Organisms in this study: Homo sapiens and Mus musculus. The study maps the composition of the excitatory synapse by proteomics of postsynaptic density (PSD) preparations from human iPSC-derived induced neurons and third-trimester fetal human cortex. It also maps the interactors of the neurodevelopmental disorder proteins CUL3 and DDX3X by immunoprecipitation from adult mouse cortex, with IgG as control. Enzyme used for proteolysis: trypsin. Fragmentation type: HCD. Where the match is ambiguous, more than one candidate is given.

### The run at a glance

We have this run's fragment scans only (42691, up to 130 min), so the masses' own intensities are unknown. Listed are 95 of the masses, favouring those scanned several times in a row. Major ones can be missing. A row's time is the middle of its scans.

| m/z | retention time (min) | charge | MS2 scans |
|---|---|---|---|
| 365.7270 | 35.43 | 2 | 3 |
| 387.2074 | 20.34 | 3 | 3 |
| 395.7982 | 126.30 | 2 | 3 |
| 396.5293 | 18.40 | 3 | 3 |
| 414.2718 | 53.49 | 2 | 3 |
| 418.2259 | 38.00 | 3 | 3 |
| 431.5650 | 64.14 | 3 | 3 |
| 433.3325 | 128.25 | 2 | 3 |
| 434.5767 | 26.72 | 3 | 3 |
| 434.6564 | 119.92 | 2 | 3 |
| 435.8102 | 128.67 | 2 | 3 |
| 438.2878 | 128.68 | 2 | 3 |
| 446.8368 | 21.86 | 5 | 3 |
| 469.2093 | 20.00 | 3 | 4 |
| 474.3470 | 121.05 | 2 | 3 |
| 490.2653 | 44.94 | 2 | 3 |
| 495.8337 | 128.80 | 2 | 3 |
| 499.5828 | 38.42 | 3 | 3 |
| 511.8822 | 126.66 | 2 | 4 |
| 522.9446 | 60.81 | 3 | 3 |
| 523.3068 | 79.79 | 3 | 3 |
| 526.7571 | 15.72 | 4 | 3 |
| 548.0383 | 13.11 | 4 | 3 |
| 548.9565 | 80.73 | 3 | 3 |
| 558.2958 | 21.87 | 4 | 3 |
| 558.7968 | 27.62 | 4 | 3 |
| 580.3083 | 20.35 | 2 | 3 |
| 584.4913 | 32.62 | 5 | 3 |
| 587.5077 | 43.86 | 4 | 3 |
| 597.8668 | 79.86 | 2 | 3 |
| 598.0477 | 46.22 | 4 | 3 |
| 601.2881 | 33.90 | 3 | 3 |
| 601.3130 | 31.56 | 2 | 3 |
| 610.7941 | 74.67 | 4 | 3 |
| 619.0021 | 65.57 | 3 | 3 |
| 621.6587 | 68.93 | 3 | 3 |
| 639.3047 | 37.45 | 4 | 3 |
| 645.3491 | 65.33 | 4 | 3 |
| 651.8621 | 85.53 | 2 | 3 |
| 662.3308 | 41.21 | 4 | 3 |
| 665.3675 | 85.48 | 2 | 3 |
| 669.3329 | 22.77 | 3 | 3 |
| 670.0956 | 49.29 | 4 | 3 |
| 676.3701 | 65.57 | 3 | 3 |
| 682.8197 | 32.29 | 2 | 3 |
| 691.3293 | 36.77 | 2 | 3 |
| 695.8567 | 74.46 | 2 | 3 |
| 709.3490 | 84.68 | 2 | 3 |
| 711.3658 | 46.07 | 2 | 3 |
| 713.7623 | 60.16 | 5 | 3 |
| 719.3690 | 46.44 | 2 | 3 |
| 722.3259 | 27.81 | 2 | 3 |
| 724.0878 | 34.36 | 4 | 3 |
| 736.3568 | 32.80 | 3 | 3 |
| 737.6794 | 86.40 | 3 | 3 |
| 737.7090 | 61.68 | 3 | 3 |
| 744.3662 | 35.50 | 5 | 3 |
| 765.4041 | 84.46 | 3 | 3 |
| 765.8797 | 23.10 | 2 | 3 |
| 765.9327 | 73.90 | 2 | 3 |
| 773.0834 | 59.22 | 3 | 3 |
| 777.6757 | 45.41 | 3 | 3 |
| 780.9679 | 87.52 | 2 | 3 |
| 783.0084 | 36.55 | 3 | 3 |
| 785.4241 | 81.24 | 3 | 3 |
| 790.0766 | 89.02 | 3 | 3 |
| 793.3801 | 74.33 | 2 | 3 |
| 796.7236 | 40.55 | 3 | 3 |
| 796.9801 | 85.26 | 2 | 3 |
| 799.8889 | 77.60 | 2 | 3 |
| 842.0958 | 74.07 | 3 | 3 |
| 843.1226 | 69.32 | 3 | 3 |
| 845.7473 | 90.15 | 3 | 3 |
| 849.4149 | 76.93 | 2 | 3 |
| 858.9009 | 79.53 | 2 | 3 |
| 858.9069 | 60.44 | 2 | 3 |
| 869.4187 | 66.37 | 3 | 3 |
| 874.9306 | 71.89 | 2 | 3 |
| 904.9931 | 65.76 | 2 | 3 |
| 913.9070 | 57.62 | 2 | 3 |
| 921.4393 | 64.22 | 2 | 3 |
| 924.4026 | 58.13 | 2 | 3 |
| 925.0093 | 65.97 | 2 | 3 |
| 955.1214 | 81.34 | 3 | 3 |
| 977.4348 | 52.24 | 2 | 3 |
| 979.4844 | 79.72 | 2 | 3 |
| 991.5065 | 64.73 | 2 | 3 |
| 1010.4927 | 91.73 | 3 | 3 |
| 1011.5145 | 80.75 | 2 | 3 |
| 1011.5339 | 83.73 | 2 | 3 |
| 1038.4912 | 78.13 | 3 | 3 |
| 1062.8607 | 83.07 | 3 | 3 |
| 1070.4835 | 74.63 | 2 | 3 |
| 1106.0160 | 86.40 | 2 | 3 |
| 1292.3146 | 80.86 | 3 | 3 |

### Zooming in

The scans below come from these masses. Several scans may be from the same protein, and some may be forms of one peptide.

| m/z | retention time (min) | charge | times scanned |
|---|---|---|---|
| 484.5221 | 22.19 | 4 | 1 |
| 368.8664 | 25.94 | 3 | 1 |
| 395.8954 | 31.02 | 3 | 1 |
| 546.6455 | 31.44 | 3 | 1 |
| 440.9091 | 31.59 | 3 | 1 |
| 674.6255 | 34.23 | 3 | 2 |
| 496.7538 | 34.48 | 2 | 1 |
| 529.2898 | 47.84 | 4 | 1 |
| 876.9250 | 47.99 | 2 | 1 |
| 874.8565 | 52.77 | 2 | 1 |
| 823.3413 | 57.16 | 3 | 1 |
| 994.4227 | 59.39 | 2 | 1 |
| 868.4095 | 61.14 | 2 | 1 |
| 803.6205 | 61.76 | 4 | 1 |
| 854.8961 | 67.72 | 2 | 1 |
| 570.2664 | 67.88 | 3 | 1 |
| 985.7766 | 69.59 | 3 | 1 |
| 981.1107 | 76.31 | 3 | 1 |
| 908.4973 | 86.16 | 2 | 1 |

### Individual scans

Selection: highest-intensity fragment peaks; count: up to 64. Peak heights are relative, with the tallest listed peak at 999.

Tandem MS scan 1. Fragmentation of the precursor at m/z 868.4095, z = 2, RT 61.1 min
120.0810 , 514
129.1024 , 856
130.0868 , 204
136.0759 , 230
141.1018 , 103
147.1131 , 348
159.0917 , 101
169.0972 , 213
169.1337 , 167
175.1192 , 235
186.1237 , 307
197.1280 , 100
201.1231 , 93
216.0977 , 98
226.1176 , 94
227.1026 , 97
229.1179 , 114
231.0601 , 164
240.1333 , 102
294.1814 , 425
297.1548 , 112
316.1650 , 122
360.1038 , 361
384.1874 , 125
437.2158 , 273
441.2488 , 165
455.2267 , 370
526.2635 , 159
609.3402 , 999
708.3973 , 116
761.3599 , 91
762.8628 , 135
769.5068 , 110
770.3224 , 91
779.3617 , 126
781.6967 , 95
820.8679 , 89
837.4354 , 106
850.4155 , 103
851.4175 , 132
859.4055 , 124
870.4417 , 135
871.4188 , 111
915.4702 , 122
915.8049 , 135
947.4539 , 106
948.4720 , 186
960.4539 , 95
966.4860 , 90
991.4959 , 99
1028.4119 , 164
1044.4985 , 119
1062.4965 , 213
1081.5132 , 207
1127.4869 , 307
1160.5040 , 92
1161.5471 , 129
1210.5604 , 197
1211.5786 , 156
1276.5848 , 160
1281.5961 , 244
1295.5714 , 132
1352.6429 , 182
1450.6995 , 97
Fragment annotation: 147.1131 is y1 +K, 294.1814 is y2 +F, 441.2488 is y3 +F, 609.3402 is y5 +PA, 708.3973 is y6 +V, 837.4354 is y7 +E, 966.4860 is y8 +E, 1081.5132 is y9 +D, 1210.5604 is y10 +E, 1281.5961 is y11 +A, 1352.6429 is y12 +A, 384.1874 is b4, 455.2267 is b5 +A, 526.2635 is b6 +A, 770.3224 is b8 +ED, 1028.4119 is b10 +EE, 1127.4869 is b11 +V, 1295.5714 is b13 +PA, 129.1024 is y1-H2O, 130.0868 is y1-NH3, 948.4720 is y8-H2O, 437.2158 is b5-H2O, 859.4055 is precursor-H2O^2+, 141.1018 is PA-CO internal, 169.0972 is PA internal, 169.1337 is VP-CO internal, 186.1237 is GK internal, 197.1280 is VP internal, 201.1231 is EV-CO internal, 229.1179 is EV internal, 316.1650 is PAF internal, 120.0810 is imm F
ID: [-17.0265]-QSGKAAEDEEVPAFFK, 90%

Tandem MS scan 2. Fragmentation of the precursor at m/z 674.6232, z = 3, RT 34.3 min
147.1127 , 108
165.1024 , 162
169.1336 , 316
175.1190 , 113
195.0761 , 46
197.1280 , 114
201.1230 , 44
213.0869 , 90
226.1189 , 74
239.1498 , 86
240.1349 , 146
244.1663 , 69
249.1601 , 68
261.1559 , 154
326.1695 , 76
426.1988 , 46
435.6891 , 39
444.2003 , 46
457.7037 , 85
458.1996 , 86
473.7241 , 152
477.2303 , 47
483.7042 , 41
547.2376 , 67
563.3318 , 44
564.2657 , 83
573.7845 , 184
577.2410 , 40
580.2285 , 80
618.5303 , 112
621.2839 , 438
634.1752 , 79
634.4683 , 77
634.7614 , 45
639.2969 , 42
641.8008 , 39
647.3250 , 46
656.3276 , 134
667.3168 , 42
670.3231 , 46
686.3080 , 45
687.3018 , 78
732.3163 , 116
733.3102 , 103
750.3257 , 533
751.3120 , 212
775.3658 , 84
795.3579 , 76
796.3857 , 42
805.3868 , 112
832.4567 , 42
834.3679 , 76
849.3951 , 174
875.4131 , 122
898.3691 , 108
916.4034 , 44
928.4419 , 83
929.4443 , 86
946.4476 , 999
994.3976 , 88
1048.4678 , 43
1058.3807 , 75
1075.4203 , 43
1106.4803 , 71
Fragment annotation: 147.1127 is y1 +K, 261.1559 is y2 +N, 477.2303 is y4 +SE, 750.3257 is y7 +EGS, 849.3951 is y8 +V, 946.4476 is y9 +P, 473.7241 is y9^2+, 1106.4803 is y10 +C[+57.0215], 564.2657 is b4, 621.2839 is b5 +G, 458.1996 is b7^2+ +M[+15.9949]F, 1075.4203 is b8 +C[+57.0215], 732.3163 is y7-H2O, 928.4419 is y9-H2O, 239.1498 is b2-H2O, 240.1349 is b2-NH3, 547.2376 is b4-NH3, 1058.3807 is b8-NH3, 169.1336 is PV-CO internal, 197.1280 is PV internal, 326.1695 is PVE internal, 929.4443 is y9-H2O 13C
ID: QKFC[+57.0215]GM[+15.9949]FC[+57.0215]PVEGSSENK at M+1, 98%

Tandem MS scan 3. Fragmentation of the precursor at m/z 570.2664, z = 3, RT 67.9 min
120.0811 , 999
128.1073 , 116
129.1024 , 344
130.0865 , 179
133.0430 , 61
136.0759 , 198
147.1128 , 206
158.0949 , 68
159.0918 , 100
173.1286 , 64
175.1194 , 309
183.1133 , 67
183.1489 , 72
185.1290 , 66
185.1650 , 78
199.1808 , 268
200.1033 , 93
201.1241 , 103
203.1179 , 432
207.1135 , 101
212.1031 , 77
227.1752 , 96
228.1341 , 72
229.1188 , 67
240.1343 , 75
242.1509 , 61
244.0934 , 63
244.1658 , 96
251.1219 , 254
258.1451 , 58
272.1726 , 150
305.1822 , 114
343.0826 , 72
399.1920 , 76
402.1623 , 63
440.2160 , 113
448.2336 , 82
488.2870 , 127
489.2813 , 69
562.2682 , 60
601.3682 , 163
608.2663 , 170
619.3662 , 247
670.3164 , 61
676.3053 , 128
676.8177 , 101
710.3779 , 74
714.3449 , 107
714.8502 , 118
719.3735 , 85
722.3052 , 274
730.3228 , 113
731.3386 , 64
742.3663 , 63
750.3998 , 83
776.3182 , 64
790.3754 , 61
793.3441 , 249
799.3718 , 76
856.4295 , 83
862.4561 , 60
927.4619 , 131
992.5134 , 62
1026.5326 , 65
Fragment annotation: 175.1194 is y1 +R, 448.2336 is y3 +C[+57.0215]I, 608.2663 is y4 +C[+57.0215], 722.3052 is y5 +N, 793.3441 is y6 +A, 212.1031 is b2 +NP, 440.2160 is b4 +DI, 158.0949 is y1-NH3, 776.3182 is y6-NH3, 670.3164 is b6-H2O, 799.3718 is b7-H2O, 120.0811 is imm F, 133.0430 is imm C(cam)
ID: NPDIFTEVANC[+57.0215]C[+57.0215]IR, 99%
Probably mixed in: FMDSAQVAHWLDGTK [z=3] - 147.1128 is y1, 305.1822 is y3, 719.3735 is y6, 856.4295 is y7, 1026.5326 is y9

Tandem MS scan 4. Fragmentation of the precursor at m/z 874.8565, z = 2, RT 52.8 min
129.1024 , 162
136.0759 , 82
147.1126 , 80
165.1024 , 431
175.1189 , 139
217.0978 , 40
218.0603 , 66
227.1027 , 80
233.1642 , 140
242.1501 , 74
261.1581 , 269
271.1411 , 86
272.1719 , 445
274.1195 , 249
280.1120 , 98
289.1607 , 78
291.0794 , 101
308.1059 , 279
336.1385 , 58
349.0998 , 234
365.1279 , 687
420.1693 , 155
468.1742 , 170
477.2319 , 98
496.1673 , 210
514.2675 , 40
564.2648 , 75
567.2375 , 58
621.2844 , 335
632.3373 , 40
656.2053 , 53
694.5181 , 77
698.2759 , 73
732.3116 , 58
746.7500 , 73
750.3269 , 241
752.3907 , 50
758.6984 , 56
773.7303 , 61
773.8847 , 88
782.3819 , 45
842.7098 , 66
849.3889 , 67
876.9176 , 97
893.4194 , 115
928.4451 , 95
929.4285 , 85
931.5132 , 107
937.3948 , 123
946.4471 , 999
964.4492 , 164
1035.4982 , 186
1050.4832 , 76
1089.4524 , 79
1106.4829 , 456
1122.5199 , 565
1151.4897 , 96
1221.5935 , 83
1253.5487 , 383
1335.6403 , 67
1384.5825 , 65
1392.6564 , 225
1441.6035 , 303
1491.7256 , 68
Fragment annotation: 147.1126 is y1 +K, 261.1581 is y2 +N, 477.2319 is y4 +SE, 564.2648 is y5 +S, 621.2844 is y6 +G, 750.3269 is y7 +E, 849.3889 is y8 +V, 946.4471 is y9 +P, 1106.4829 is y10 +C[+57.0215], 1253.5487 is y11 +F, 1384.5825 is y12 +M, 1441.6035 is y13 +G, 308.1059 is b2 +FC[+57.0215], 365.1279 is b3 +G, 496.1673 is b4 +M, 129.1024 is y1-H2O, 732.3116 is y7-H2O, 928.4451 is y9-H2O, 929.4285 is y9-NH3, 1089.4524 is y10-NH3, 280.1120 is a2, 468.1742 is a4, 218.0603 is C[+57.0215]G internal, 336.1385 is GMF internal, 349.0998 is C[+57.0215]GM internal
ID: FC[+57.0215]GMFC[+57.0215]PVEGSSENK, 99%

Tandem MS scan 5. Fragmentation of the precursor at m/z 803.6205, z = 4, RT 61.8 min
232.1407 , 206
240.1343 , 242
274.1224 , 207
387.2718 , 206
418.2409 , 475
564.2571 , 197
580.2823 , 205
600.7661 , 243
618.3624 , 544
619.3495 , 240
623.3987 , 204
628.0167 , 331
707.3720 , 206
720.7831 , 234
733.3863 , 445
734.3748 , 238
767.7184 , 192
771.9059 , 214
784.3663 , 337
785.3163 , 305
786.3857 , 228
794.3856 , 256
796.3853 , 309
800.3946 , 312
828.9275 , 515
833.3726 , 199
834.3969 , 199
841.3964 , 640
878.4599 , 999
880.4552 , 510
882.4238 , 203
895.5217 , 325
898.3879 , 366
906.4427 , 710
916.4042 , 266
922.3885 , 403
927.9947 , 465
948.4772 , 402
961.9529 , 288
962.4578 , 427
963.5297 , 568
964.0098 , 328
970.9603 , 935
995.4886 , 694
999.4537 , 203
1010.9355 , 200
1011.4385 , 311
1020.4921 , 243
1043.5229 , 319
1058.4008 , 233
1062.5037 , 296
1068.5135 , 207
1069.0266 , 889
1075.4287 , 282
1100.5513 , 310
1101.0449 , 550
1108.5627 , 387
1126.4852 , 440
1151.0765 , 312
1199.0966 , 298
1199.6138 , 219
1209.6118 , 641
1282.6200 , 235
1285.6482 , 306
Fragment annotation: 232.1407 is y2 +GR, 418.2409 is y4 +SV, 618.3624 is y6 +SL, 733.3863 is y7 +D, 880.4552 is y8 +F, 995.4886 is y9 +D, 1108.5627 is y10 +I, 1209.6118 is y11 +T, 906.4427 is y17^2+, 970.9603 is y18^2+ +E, 1020.4921 is y19^2+ +V, 1069.0266 is y20^2+ +P, 564.2571 is b4, 1075.4287 is b8, 961.9529 is y18-H2O^2+, 962.4578 is y18-NH3^2+, 240.1343 is b2-NH3, 274.1224 is b4-NH3^2+, 1058.4008 is b8-NH3, 720.7831 is b12-NH3^2+
ID: QKFC[+57.0215]GM[+15.9949]FC[+57.0215]PVEGSSENKTIDFDSLSVGR, 90%

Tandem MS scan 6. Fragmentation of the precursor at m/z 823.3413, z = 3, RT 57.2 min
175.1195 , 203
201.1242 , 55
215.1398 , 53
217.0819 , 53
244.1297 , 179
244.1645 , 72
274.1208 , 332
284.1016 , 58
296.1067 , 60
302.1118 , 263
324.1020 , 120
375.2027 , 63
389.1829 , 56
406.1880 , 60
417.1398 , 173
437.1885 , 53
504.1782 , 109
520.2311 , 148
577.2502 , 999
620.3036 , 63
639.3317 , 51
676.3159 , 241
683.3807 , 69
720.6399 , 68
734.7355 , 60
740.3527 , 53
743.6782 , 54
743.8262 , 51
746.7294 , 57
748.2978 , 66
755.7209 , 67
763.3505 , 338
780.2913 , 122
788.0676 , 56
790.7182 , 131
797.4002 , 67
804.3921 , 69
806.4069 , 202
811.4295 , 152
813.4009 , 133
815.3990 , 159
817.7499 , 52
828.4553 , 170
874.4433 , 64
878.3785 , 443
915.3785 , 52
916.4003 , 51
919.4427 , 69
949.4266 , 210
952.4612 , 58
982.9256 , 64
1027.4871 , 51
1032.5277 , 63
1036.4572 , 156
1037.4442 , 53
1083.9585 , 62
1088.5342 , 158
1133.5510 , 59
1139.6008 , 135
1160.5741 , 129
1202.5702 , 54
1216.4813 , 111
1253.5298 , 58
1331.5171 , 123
Fragment annotation: 175.1195 is y1 +R, 406.1880 is y3 +AC[+57.0215], 520.2311 is y4 +N, 577.2502 is y5 +G, 676.3159 is y6 +V, 763.3505 is y7 +S, 878.3785 is y8 +D, 949.4266 is y9 +A, 1036.4572 is y10 +S, 982.9256 is y18^2+, 1083.9585 is y20^2+ +DS, 302.1118 is b2 +DW, 417.1398 is b3 +D, 504.1782 is b4 +S, 1216.4813 is b10, 1331.5171 is b11 +D, 284.1016 is b2-H2O, 274.1208 is a2, 217.0819 is DT internal, 244.1297 is SVG internal
ID: DWDSPYSHDLDTSADSVGNAC[+57.0215]R, 99%

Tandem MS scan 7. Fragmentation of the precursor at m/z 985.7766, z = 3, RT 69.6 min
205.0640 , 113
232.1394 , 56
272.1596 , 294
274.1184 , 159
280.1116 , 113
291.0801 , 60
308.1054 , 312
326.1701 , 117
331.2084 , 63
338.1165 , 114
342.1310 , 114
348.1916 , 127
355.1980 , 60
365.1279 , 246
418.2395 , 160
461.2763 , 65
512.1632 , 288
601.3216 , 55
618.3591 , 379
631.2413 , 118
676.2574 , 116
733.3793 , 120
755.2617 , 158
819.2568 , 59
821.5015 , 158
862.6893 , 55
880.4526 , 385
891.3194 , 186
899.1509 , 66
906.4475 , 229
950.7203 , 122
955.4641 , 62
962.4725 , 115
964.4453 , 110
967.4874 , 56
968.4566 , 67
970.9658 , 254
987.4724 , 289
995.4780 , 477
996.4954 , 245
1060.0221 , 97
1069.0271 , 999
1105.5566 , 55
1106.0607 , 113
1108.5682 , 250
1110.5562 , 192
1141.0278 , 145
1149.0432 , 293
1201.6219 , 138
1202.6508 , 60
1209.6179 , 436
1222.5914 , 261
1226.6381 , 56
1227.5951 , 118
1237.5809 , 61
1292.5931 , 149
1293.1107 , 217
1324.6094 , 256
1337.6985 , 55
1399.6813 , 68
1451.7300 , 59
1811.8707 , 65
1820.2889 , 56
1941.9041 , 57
Against scan 5, this peptide measures about 256.14 Da lighter. Shared peaks include that scan's y7, y8, y9, y10, y11, y17^2+, y18^2+ and y20^2+. Moved by the same mass: scan 5's b4 to 308.1054 (b2 here).
Fragment annotation: 232.1394 is y2 +GR, 331.2084 is y3 +V, 418.2395 is y4 +S, 618.3591 is y6 +SL, 733.3793 is y7 +D, 880.4526 is y8 +F, 995.4780 is y9 +D, 1108.5682 is y10 +I, 1209.6179 is y11 +T, 1337.6985 is y12 +K, 1451.7300 is y13 +N, 1811.8707 is y17, 906.4475 is y17^2+, 970.9658 is y18^2+ +E, 1069.0271 is y20^2+ +PV, 1149.0432 is y21^2+ +C[+57.0215], 1222.5914 is y22^2+ +F, 1324.6094 is y24^2+ +GM[+15.9949], 308.1054 is b2 +FC[+57.0215], 365.1279 is b3 +G, 512.1632 is b4 +M[+15.9949], 819.2568 is b6 +FC[+57.0215], 601.3216 is y6-NH3, 1060.0221 is y20-H2O^2+, 755.2617 is b6-CH4SO, 280.1116 is a2, 205.0640 is GM[+15.9949] internal, 326.1701 is PVE internal
ID: FC[+57.0215]GM[+15.9949]FC[+57.0215]PVEGSSENKTIDFDSLSVGR, 99%

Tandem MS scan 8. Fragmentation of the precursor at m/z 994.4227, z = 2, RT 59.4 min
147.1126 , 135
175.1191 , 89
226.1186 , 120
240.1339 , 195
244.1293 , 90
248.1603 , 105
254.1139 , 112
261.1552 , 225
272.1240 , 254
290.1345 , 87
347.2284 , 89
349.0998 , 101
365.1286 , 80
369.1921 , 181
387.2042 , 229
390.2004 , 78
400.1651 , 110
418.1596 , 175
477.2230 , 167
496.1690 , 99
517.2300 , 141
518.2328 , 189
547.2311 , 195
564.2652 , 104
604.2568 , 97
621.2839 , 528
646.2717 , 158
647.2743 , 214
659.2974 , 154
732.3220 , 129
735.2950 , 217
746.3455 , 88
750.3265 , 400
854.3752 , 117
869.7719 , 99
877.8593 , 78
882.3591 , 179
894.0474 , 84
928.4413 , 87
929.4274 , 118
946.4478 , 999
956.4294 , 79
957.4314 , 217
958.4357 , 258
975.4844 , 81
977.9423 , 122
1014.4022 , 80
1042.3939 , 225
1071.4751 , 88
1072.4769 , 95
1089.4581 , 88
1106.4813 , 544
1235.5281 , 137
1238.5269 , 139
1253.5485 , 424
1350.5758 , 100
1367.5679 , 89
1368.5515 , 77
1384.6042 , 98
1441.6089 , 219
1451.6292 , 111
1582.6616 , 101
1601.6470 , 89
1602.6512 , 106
Compared with scan 4, the neutral mass is about 239.13 Da heavier. The peaks in common include scan 4's y5, y6, y7, y9, y10, y11, y12 and y13. Moved by the same mass: that scan's b2 to 547.2311 (b4 here), b3 to 604.2568 (b5 here), b4 to 735.2950 (b6 here).
Fragment annotation: 147.1126 is y1 +K, 261.1552 is y2 +N, 390.2004 is y3 +E, 477.2230 is y4 +S, 564.2652 is y5 +S, 621.2839 is y6 +G, 750.3265 is y7 +E, 946.4478 is y9 +PV, 1106.4813 is y10 +C[+57.0215], 1253.5485 is y11 +F, 1384.6042 is y12 +M, 1441.6089 is y13 +G, 1601.6470 is y14 +C[+57.0215], 240.1339 is b2 +[-17.0265]-QK, 387.2042 is b3 +F, 547.2311 is b4 +C[+57.0215], 604.2568 is b5 +G, 735.2950 is b6 +M, 882.3591 is b7 +F, 1042.3939 is b8 +C[+57.0215], 1238.5269 is b10 +PV, 1367.5679 is b11 +E, 244.1293 is y2-NH3, 732.3220 is y7-H2O, 928.4413 is y9-H2O, 929.4274 is y9-NH3, 1089.4581 is y10-NH3, 1235.5281 is y11-H2O, 369.1921 is b3-H2O, 1014.4022 is a8, 349.0998 is C[+57.0215]GM internal, 365.1286 is FC[+57.0215]G internal, 418.1596 is SSEN internal, 496.1690 is FC[+57.0215]GM internal, 1602.6512 is y14 13C
ID: [-17.0265]-QKFC[+57.0215]GMFC[+57.0215]PVEGSSENK, 99%

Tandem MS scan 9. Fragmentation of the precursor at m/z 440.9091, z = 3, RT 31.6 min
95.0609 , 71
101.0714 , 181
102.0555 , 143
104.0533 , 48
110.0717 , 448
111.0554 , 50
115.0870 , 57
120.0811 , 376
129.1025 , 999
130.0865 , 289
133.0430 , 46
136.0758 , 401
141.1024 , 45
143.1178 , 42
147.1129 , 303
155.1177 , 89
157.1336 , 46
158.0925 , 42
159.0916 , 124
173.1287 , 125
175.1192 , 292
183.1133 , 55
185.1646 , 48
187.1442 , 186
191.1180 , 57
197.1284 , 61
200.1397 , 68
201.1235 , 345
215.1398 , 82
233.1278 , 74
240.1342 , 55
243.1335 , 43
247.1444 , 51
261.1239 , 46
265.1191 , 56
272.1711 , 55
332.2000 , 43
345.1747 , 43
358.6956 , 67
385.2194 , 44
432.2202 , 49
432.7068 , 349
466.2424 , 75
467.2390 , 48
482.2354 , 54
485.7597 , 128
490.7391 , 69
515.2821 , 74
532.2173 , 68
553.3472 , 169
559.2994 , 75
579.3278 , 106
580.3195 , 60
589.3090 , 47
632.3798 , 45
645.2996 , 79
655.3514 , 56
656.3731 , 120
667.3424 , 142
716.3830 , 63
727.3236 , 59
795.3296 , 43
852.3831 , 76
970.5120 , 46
Fragment annotation: 147.1129 is y1 +K, 632.3798 is y5, 385.2194 is y6^2+ +H, 515.2821 is y8^2+ +PY, 345.1747 is b5^2+, 467.2390 is b7^2+ +LM, 129.1025 is y1-H2O, 130.0865 is y1-NH3, 101.0714 is imm Q, 104.0533 is imm M, 110.0717 is imm H, 136.0758 is imm Y
ID: KYPYHLMLQK, 98%

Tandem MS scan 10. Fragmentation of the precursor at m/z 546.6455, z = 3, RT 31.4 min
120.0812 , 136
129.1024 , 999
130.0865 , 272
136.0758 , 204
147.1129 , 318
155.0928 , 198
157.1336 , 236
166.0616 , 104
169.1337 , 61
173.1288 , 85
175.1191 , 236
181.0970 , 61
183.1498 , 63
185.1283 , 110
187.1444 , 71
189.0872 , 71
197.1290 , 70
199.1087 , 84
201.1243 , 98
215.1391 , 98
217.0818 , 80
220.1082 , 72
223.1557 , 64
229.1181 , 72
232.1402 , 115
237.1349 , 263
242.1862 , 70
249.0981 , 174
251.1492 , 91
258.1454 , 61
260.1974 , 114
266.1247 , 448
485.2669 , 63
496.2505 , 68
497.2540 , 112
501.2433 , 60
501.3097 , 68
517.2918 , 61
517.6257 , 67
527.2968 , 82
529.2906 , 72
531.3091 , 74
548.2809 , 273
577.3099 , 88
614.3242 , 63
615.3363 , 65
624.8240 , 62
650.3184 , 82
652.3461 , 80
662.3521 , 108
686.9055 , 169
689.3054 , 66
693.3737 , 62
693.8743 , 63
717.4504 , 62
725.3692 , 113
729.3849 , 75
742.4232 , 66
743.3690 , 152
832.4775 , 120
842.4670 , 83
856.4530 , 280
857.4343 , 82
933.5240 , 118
Fragment annotation: 147.1129 is y1 +K, 260.1974 is y2 +I, 187.1444 is y3^2+ +I, 717.4504 is y7, 832.4775 is y8 +D, 933.5240 is y9 +T, 531.3091 is y10^2+ +K, 686.9055 is y13^2+ +PTL, 266.1247 is b2 +HQ, 577.3099 is b5 +PTL, 129.1024 is y1-H2O, 130.0865 is y1-NH3, 242.1862 is y2-H2O, 742.4232 is y14-NH3^2+, 249.0981 is b2-NH3
ID: HQPTLKTDATTAIIK, 99%

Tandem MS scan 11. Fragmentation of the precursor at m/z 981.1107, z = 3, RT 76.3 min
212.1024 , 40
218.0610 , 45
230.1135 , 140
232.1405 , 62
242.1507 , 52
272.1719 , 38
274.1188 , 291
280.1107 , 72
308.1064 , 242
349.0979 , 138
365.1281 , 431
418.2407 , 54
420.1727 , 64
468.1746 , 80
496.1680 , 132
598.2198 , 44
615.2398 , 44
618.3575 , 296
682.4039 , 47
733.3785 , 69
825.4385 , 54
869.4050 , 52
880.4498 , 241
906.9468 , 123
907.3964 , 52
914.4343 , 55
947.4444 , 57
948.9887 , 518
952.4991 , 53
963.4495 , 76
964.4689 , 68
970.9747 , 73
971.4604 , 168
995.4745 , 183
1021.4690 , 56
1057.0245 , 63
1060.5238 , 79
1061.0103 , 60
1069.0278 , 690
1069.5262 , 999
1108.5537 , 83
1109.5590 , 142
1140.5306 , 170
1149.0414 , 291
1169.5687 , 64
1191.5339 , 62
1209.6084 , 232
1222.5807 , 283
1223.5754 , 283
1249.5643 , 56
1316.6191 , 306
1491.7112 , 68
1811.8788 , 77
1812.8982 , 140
Fragment annotation: 232.1405 is y2 +GR, 418.2407 is y4 +SV, 618.3575 is y6 +SL, 733.3785 is y7 +D, 880.4498 is y8 +F, 995.4745 is y9 +D, 1108.5537 is y10 +I, 1209.6084 is y11 +T, 1811.8788 is y17, 970.9747 is y18^2+ +E, 1069.0278 is y20^2+ +PV, 1149.0414 is y21^2+ +C[+57.0215], 1222.5807 is y22^2+ +F, 1316.6191 is y24^2+ +GM, 308.1064 is b2 +FC[+57.0215], 365.1281 is b3 +G, 496.1680 is b4 +M, 869.4050 is y16-NH3^2+, 1060.5238 is y20-NH3^2+, 1140.5306 is y21-NH3^2+, 280.1107 is a2, 468.1746 is a4, 218.0610 is C[+57.0215]G internal, 349.0979 is C[+57.0215]GM internal, 1069.5262 is y20^2+ 13C, 1109.5590 is y10 13C
ID: FC[+57.0215]GMFC[+57.0215]PVEGSSENKTIDFDSLSVGR at M+2, 99%

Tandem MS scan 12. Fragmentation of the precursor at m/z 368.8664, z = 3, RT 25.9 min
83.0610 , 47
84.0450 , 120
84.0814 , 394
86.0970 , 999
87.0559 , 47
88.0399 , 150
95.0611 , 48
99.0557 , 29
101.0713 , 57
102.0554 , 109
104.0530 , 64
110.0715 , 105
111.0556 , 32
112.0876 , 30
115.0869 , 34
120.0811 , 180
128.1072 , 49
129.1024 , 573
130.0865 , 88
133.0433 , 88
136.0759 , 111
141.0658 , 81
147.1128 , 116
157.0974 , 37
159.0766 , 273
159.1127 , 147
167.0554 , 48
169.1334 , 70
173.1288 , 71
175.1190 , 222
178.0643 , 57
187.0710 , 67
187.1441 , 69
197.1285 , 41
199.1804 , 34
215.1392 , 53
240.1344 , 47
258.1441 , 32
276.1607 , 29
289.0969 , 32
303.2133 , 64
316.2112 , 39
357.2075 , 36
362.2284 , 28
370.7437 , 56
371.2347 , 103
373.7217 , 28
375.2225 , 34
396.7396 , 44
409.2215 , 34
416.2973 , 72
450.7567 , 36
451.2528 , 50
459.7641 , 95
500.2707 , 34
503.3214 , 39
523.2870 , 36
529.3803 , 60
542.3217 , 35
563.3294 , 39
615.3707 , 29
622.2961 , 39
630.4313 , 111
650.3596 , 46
Fragment annotation: 175.1190 is y1 +R, 303.2133 is y2 +K, 416.2973 is y3 +L, 529.3803 is y4 +L, 630.4313 is y5 +T, 459.7641 is y7^2+ +C[+57.0215]Q, 187.0710 is b2 +DA, 370.7437 is y6-H2O^2+, 371.2347 is y6-NH3^2+, 450.7567 is y7-H2O^2+, 451.2528 is y7-NH3^2+, 88.0399 is a1, 159.0766 is a2, 84.0450 is imm Q-NH3, 84.0814 is imm K-NH3, 86.0970 is imm L/I, 101.0713 is imm Q, 112.0876 is imm R-NH3, 133.0433 is imm C(cam)
ID: DAC[+57.0215]QTLLKR, 99%

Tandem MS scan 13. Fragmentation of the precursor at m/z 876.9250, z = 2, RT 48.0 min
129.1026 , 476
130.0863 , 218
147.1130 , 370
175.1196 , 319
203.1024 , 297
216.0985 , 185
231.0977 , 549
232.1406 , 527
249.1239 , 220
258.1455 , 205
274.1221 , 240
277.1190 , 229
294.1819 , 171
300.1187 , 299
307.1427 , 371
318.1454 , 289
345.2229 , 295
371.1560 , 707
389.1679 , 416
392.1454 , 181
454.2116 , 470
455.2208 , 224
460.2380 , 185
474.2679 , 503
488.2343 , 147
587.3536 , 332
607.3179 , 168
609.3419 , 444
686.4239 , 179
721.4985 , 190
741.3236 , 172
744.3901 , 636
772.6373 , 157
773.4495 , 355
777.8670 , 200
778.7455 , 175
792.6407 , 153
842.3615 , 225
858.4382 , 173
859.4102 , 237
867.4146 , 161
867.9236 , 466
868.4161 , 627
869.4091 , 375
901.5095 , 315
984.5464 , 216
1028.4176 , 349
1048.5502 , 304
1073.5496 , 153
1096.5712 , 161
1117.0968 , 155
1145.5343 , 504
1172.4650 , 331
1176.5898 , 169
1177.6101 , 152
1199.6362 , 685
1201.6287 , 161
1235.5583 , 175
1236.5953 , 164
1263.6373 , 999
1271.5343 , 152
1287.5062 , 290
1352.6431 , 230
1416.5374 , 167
Against scan 1, this peptide measures about 17.03 Da heavier. Recurring here: scan 1's y1, y2, y5 and y12.
Fragment annotation: 147.1130 is y1 +K, 294.1819 is y2 +F, 609.3419 is y5 +PAF, 1352.6431 is y12, 216.0985 is b2 +QS, 129.1026 is y1-H2O, 130.0863 is y1-NH3, 1028.4176 is b10-NH3, 867.9236 is precursor-H2O^2+, 868.4161 is precursor-NH3^2+
ID: QSGKAAEDEEVPAFFK, 90%
Probably mixed in: TESAVSQM[+15.9949]QSVIELGR [z=2] - 175.1196 is y1, 231.0977 is b2, 232.1406 is y2, 345.2229 is y3, 389.1679 is b4, 474.2679 is y4, 488.2343 is b5, 587.3536 is y5, 686.4239 is y6, 773.4495 is y7, 901.5095 is y8, 1048.5502 is y9, 1263.6373 is y11

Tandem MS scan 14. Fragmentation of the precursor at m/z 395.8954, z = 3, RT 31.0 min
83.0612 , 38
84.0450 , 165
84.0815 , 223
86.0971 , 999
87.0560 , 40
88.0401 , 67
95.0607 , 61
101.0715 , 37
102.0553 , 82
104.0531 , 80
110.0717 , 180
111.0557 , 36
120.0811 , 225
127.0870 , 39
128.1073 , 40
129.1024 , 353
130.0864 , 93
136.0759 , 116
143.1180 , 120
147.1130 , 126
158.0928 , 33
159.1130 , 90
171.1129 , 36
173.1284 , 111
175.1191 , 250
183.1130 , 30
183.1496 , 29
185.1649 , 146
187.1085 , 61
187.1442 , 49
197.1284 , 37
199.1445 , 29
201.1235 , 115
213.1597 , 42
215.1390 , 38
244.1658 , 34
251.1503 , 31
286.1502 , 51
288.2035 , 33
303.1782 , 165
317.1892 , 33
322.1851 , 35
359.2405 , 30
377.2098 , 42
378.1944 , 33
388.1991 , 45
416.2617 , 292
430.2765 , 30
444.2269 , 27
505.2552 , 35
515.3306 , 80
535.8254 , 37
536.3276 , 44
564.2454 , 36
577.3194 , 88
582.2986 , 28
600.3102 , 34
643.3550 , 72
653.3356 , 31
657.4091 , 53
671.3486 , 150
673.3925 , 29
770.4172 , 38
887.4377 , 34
Fragment annotation: 175.1191 is y1 +R, 303.1782 is y2 +Q, 416.2617 is y3 +L, 515.3306 is y4 +V, 535.8254 is y10^2+, 600.3102 is b6, 671.3486 is b7 +A, 770.4172 is b8 +V, 158.0928 is y1-NH3, 286.1502 is y2-NH3, 582.2986 is b6-H2O, 653.3356 is b7-H2O, 88.0401 is a1, 643.3550 is a7, 84.0450 is imm Q-NH3, 86.0971 is imm L/I, 101.0715 is imm Q, 536.3276 is y10^2+ 13C
ID: DGLRGTAVLQR, 99%

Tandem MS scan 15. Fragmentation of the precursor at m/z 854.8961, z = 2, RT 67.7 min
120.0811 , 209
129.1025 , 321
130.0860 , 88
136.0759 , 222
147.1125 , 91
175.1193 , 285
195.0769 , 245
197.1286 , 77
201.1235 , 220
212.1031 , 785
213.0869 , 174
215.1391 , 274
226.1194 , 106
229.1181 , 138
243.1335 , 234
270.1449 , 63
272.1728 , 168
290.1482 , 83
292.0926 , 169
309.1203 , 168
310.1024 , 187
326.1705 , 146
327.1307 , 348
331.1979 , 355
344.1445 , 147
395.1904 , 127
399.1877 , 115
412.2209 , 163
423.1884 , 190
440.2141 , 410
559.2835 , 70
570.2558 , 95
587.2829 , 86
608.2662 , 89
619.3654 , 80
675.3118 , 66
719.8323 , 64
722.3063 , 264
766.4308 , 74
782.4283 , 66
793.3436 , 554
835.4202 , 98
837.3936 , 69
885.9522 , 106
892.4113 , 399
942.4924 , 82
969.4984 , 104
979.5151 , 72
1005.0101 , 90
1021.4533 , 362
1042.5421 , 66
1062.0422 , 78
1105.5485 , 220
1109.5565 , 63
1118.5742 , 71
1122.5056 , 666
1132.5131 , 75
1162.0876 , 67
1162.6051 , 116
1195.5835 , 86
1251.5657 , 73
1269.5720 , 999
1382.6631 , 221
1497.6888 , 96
Same neutral mass as scan 3, in a different charge state and at about the same time. Recurring here: scan 3's b2, b4, y1, y4, y5 and y6.
Fragment annotation: 175.1193 is y1 +R, 608.2662 is y4 +C[+57.0215]C[+57.0215]I, 722.3063 is y5 +N, 793.3436 is y6 +A, 892.4113 is y7 +V, 1021.4533 is y8 +E, 1122.5056 is y9 +T, 1269.5720 is y10 +F, 1382.6631 is y11 +I, 1497.6888 is y12 +D, 212.1031 is b2 +NP, 327.1307 is b3 +D, 440.2141 is b4 +I, 587.2829 is b5 +F, 1251.5657 is y10-H2O, 195.0769 is b2-NH3, 309.1203 is b3-H2O, 310.1024 is b3-NH3, 423.1884 is b4-NH3, 570.2558 is b5-NH3, 412.2209 is a4, 559.2835 is a5, 201.1235 is DI-CO internal, 213.0869 is PD internal, 229.1181 is DI internal, 326.1705 is PDI internal, 120.0811 is imm F
ID: NPDIFTEVANC[+57.0215]C[+57.0215]IR, 99%

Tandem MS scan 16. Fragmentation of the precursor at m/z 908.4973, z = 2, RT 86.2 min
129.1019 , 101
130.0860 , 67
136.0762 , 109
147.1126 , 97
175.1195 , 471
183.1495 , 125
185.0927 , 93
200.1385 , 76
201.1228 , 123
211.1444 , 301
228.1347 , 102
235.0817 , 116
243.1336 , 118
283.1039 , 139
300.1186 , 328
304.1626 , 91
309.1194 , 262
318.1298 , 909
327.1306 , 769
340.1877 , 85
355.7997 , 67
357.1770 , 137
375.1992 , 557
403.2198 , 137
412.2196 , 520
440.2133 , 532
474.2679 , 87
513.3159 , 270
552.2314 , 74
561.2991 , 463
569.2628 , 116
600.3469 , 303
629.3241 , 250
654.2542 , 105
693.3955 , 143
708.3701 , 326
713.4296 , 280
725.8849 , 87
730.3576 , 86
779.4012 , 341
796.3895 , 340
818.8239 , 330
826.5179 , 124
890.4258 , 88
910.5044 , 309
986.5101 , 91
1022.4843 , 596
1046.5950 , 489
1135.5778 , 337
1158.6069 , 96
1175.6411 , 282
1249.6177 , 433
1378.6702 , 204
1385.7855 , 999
Fragment annotation: 175.1195 is y1 +R, 513.3159 is y4 +PIQ, 600.3469 is y5 +S, 713.4296 is y6 +L, 826.5179 is y7 +L, 1046.5950 is y9 +GY, 1175.6411 is y10 +E, 1385.7855 is y12 +PL, 693.3955 is y12^2+, 318.1298 is b3 +TTD, 1158.6069 is y10-NH3, 185.0927 is b2-H2O, 300.1186 is b3-H2O, 340.1877 is PLE internal, 136.0762 is imm Y
ID: TTDIPLEGYLLSPIQR, 99%

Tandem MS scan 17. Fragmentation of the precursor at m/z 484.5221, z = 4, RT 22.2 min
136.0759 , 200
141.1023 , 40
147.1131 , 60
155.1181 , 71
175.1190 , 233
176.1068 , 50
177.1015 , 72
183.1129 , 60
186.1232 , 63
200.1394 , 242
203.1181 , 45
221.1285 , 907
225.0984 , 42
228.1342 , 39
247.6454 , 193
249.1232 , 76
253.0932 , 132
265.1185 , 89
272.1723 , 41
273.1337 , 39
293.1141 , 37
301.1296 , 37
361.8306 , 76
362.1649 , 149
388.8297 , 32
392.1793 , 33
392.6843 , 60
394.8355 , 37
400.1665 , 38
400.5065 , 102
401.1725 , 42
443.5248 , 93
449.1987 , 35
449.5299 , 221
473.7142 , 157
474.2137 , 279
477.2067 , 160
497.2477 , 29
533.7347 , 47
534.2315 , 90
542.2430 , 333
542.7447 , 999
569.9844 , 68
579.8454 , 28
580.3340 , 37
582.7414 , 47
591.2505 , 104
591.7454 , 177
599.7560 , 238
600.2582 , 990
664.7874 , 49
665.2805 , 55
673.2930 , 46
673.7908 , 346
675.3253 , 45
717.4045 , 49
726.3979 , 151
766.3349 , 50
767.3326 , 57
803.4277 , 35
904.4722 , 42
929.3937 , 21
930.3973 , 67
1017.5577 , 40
Fragment annotation: 147.1131 is y1 +K, 675.3253 is y6, 803.4277 is y7 +K, 904.4722 is y8 +T, 1017.5577 is y9 +L, 726.3979 is y13^2+, 569.9844 is y16^3+ +AGK, 228.1342 is b2 +NI, 200.1394 is a2
ID: NIAGKPSHLLTKEEQAAK, 90%

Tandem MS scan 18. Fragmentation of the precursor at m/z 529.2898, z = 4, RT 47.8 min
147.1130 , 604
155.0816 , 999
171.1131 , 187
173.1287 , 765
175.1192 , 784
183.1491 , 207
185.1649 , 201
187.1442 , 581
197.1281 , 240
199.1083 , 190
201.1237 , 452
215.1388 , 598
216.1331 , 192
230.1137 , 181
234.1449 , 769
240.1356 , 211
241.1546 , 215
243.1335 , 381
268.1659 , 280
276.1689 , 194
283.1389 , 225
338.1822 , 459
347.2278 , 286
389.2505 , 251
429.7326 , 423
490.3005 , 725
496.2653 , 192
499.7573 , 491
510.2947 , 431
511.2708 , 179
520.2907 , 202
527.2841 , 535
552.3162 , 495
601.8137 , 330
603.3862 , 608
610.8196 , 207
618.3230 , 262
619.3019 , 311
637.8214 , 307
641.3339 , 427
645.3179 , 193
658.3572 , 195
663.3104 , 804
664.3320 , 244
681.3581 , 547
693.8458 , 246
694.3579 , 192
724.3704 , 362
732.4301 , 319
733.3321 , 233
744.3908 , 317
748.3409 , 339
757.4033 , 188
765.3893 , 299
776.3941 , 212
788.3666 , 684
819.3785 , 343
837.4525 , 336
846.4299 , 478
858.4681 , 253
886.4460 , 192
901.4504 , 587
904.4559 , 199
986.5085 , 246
Fragment annotation: 175.1192 is y1 +R, 338.1822 is y2 +Y, 552.3162 is y4 +TL, 681.3581 is y5 +E, 243.1335 is b2 +IE, 610.8196 is b11^2+, 664.3320 is y5-NH3, 765.3893 is y13-NH3^2+, 601.8137 is b11-H2O^2+, 658.3572 is b12-H2O^2+, 215.1388 is a2
ID: IEKPVQEAHSTLVETLYR at M+1, 90%

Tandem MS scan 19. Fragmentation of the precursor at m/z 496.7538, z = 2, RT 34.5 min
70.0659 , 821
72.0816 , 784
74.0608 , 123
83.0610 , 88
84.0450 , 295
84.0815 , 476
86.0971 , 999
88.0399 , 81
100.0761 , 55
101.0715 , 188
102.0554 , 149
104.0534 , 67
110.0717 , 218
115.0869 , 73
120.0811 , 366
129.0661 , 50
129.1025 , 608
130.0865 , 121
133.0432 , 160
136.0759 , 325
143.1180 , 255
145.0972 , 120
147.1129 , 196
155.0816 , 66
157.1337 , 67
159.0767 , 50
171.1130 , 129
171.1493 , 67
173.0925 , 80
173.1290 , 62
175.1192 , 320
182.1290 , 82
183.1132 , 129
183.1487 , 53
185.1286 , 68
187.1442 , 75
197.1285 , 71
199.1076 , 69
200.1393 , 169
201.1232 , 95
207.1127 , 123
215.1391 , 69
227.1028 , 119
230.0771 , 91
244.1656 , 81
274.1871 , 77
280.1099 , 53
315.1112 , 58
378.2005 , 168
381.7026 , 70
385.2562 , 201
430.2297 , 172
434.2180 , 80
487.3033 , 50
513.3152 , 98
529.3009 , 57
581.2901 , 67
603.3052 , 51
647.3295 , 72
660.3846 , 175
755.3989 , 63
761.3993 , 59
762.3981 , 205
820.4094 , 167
Fragment annotation: 175.1192 is y1 +R, 385.2562 is y3 +PL, 513.3152 is y4 +Q, 660.3846 is y5 +F, 820.4094 is y6 +C[+57.0215], 173.0925 is b2 +AT, 155.0816 is b2-H2O, 315.1112 is b3-H2O, 145.0972 is a2, 70.0659 is imm P, 74.0608 is imm T, 84.0450 is imm Q-NH3, 86.0971 is imm L/I, 101.0715 is imm Q, 120.0811 is imm F, 133.0432 is imm C(cam)
ID: ATC[+57.0215]FQPLR, 98%

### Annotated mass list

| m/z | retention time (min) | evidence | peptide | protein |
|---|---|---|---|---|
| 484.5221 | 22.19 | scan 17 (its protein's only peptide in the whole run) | NIAGKPSHLLTKEEQAAK | RAPH1 (or a close relative) (rests on one peptide) |
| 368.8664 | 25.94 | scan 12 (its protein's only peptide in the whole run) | DAC[+57.0215]QTLLKR | AOX1 (rests on one peptide) |
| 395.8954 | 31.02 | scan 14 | DGLRGTAVLQR | PLXNB2 |
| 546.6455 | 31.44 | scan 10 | HQPTLKTDATTAIIK | HUWE1 |
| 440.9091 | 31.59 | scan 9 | KYPYHLMLQK | HUWE1 |
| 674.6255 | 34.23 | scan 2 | QKFC[+57.0215]GM[+15.9949]FC[+57.0215]PVEGSSENK at M+1 | Dpysl2 |
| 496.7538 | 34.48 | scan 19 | ATC[+57.0215]FQPLR | PPEF1 |
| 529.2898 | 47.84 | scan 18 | IEKPVQEAHSTLVETLYR at M+1 | PPEF1 |
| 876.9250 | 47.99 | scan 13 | QSGKAAEDEEVPAFFK | Dpysl2 |
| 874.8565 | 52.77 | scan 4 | FC[+57.0215]GMFC[+57.0215]PVEGSSENK | Dpysl2 |
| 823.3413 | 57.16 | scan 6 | DWDSPYSHDLDTSADSVGNAC[+57.0215]R | PLD3 |
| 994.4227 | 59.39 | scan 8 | [-17.0265]-QKFC[+57.0215]GMFC[+57.0215]PVEGSSENK | Dpysl2 |
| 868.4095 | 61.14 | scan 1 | [-17.0265]-QSGKAAEDEEVPAFFK | Dpysl2 |
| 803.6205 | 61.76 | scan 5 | QKFC[+57.0215]GM[+15.9949]FC[+57.0215]PVEGSSENKTIDFDSLSVGR | Dpysl2 |
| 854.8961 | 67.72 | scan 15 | NPDIFTEVANC[+57.0215]C[+57.0215]IR | HUWE1 |
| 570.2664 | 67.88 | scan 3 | NPDIFTEVANC[+57.0215]C[+57.0215]IR | HUWE1 |
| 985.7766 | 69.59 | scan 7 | FC[+57.0215]GM[+15.9949]FC[+57.0215]PVEGSSENKTIDFDSLSVGR | Dpysl2 |
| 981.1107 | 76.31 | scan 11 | FC[+57.0215]GMFC[+57.0215]PVEGSSENKTIDFDSLSVGR at M+2 | Dpysl2 |
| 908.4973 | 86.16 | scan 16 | TTDIPLEGYLLSPIQR | PREX1 |

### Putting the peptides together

- Scans 1, 2, 4, 5, 7, 8, 11 and 13: 5 peptides of Dihydropyrimidinase-related protein 2 (Dpysl2, A0AAQ4VMY7, Mus musculus). These scans cover residues 6-21 and 32-59 of its 673 residues.
- Scans 3, 9, 10 and 15: 3 peptides of E3 ubiquitin-protein ligase HUWE1 (HUWE1, Q7Z6Z7). These scans cover residues 669-683, 1147-1156 and 1881-1894 of its 4374 residues.
- Scans 18 and 19: 2 peptides of Serine/threonine-protein phosphatase with EF-hands 1 (PPEF1, O14829). These scans cover residues 456-463 and 549-566 of its 653 residues.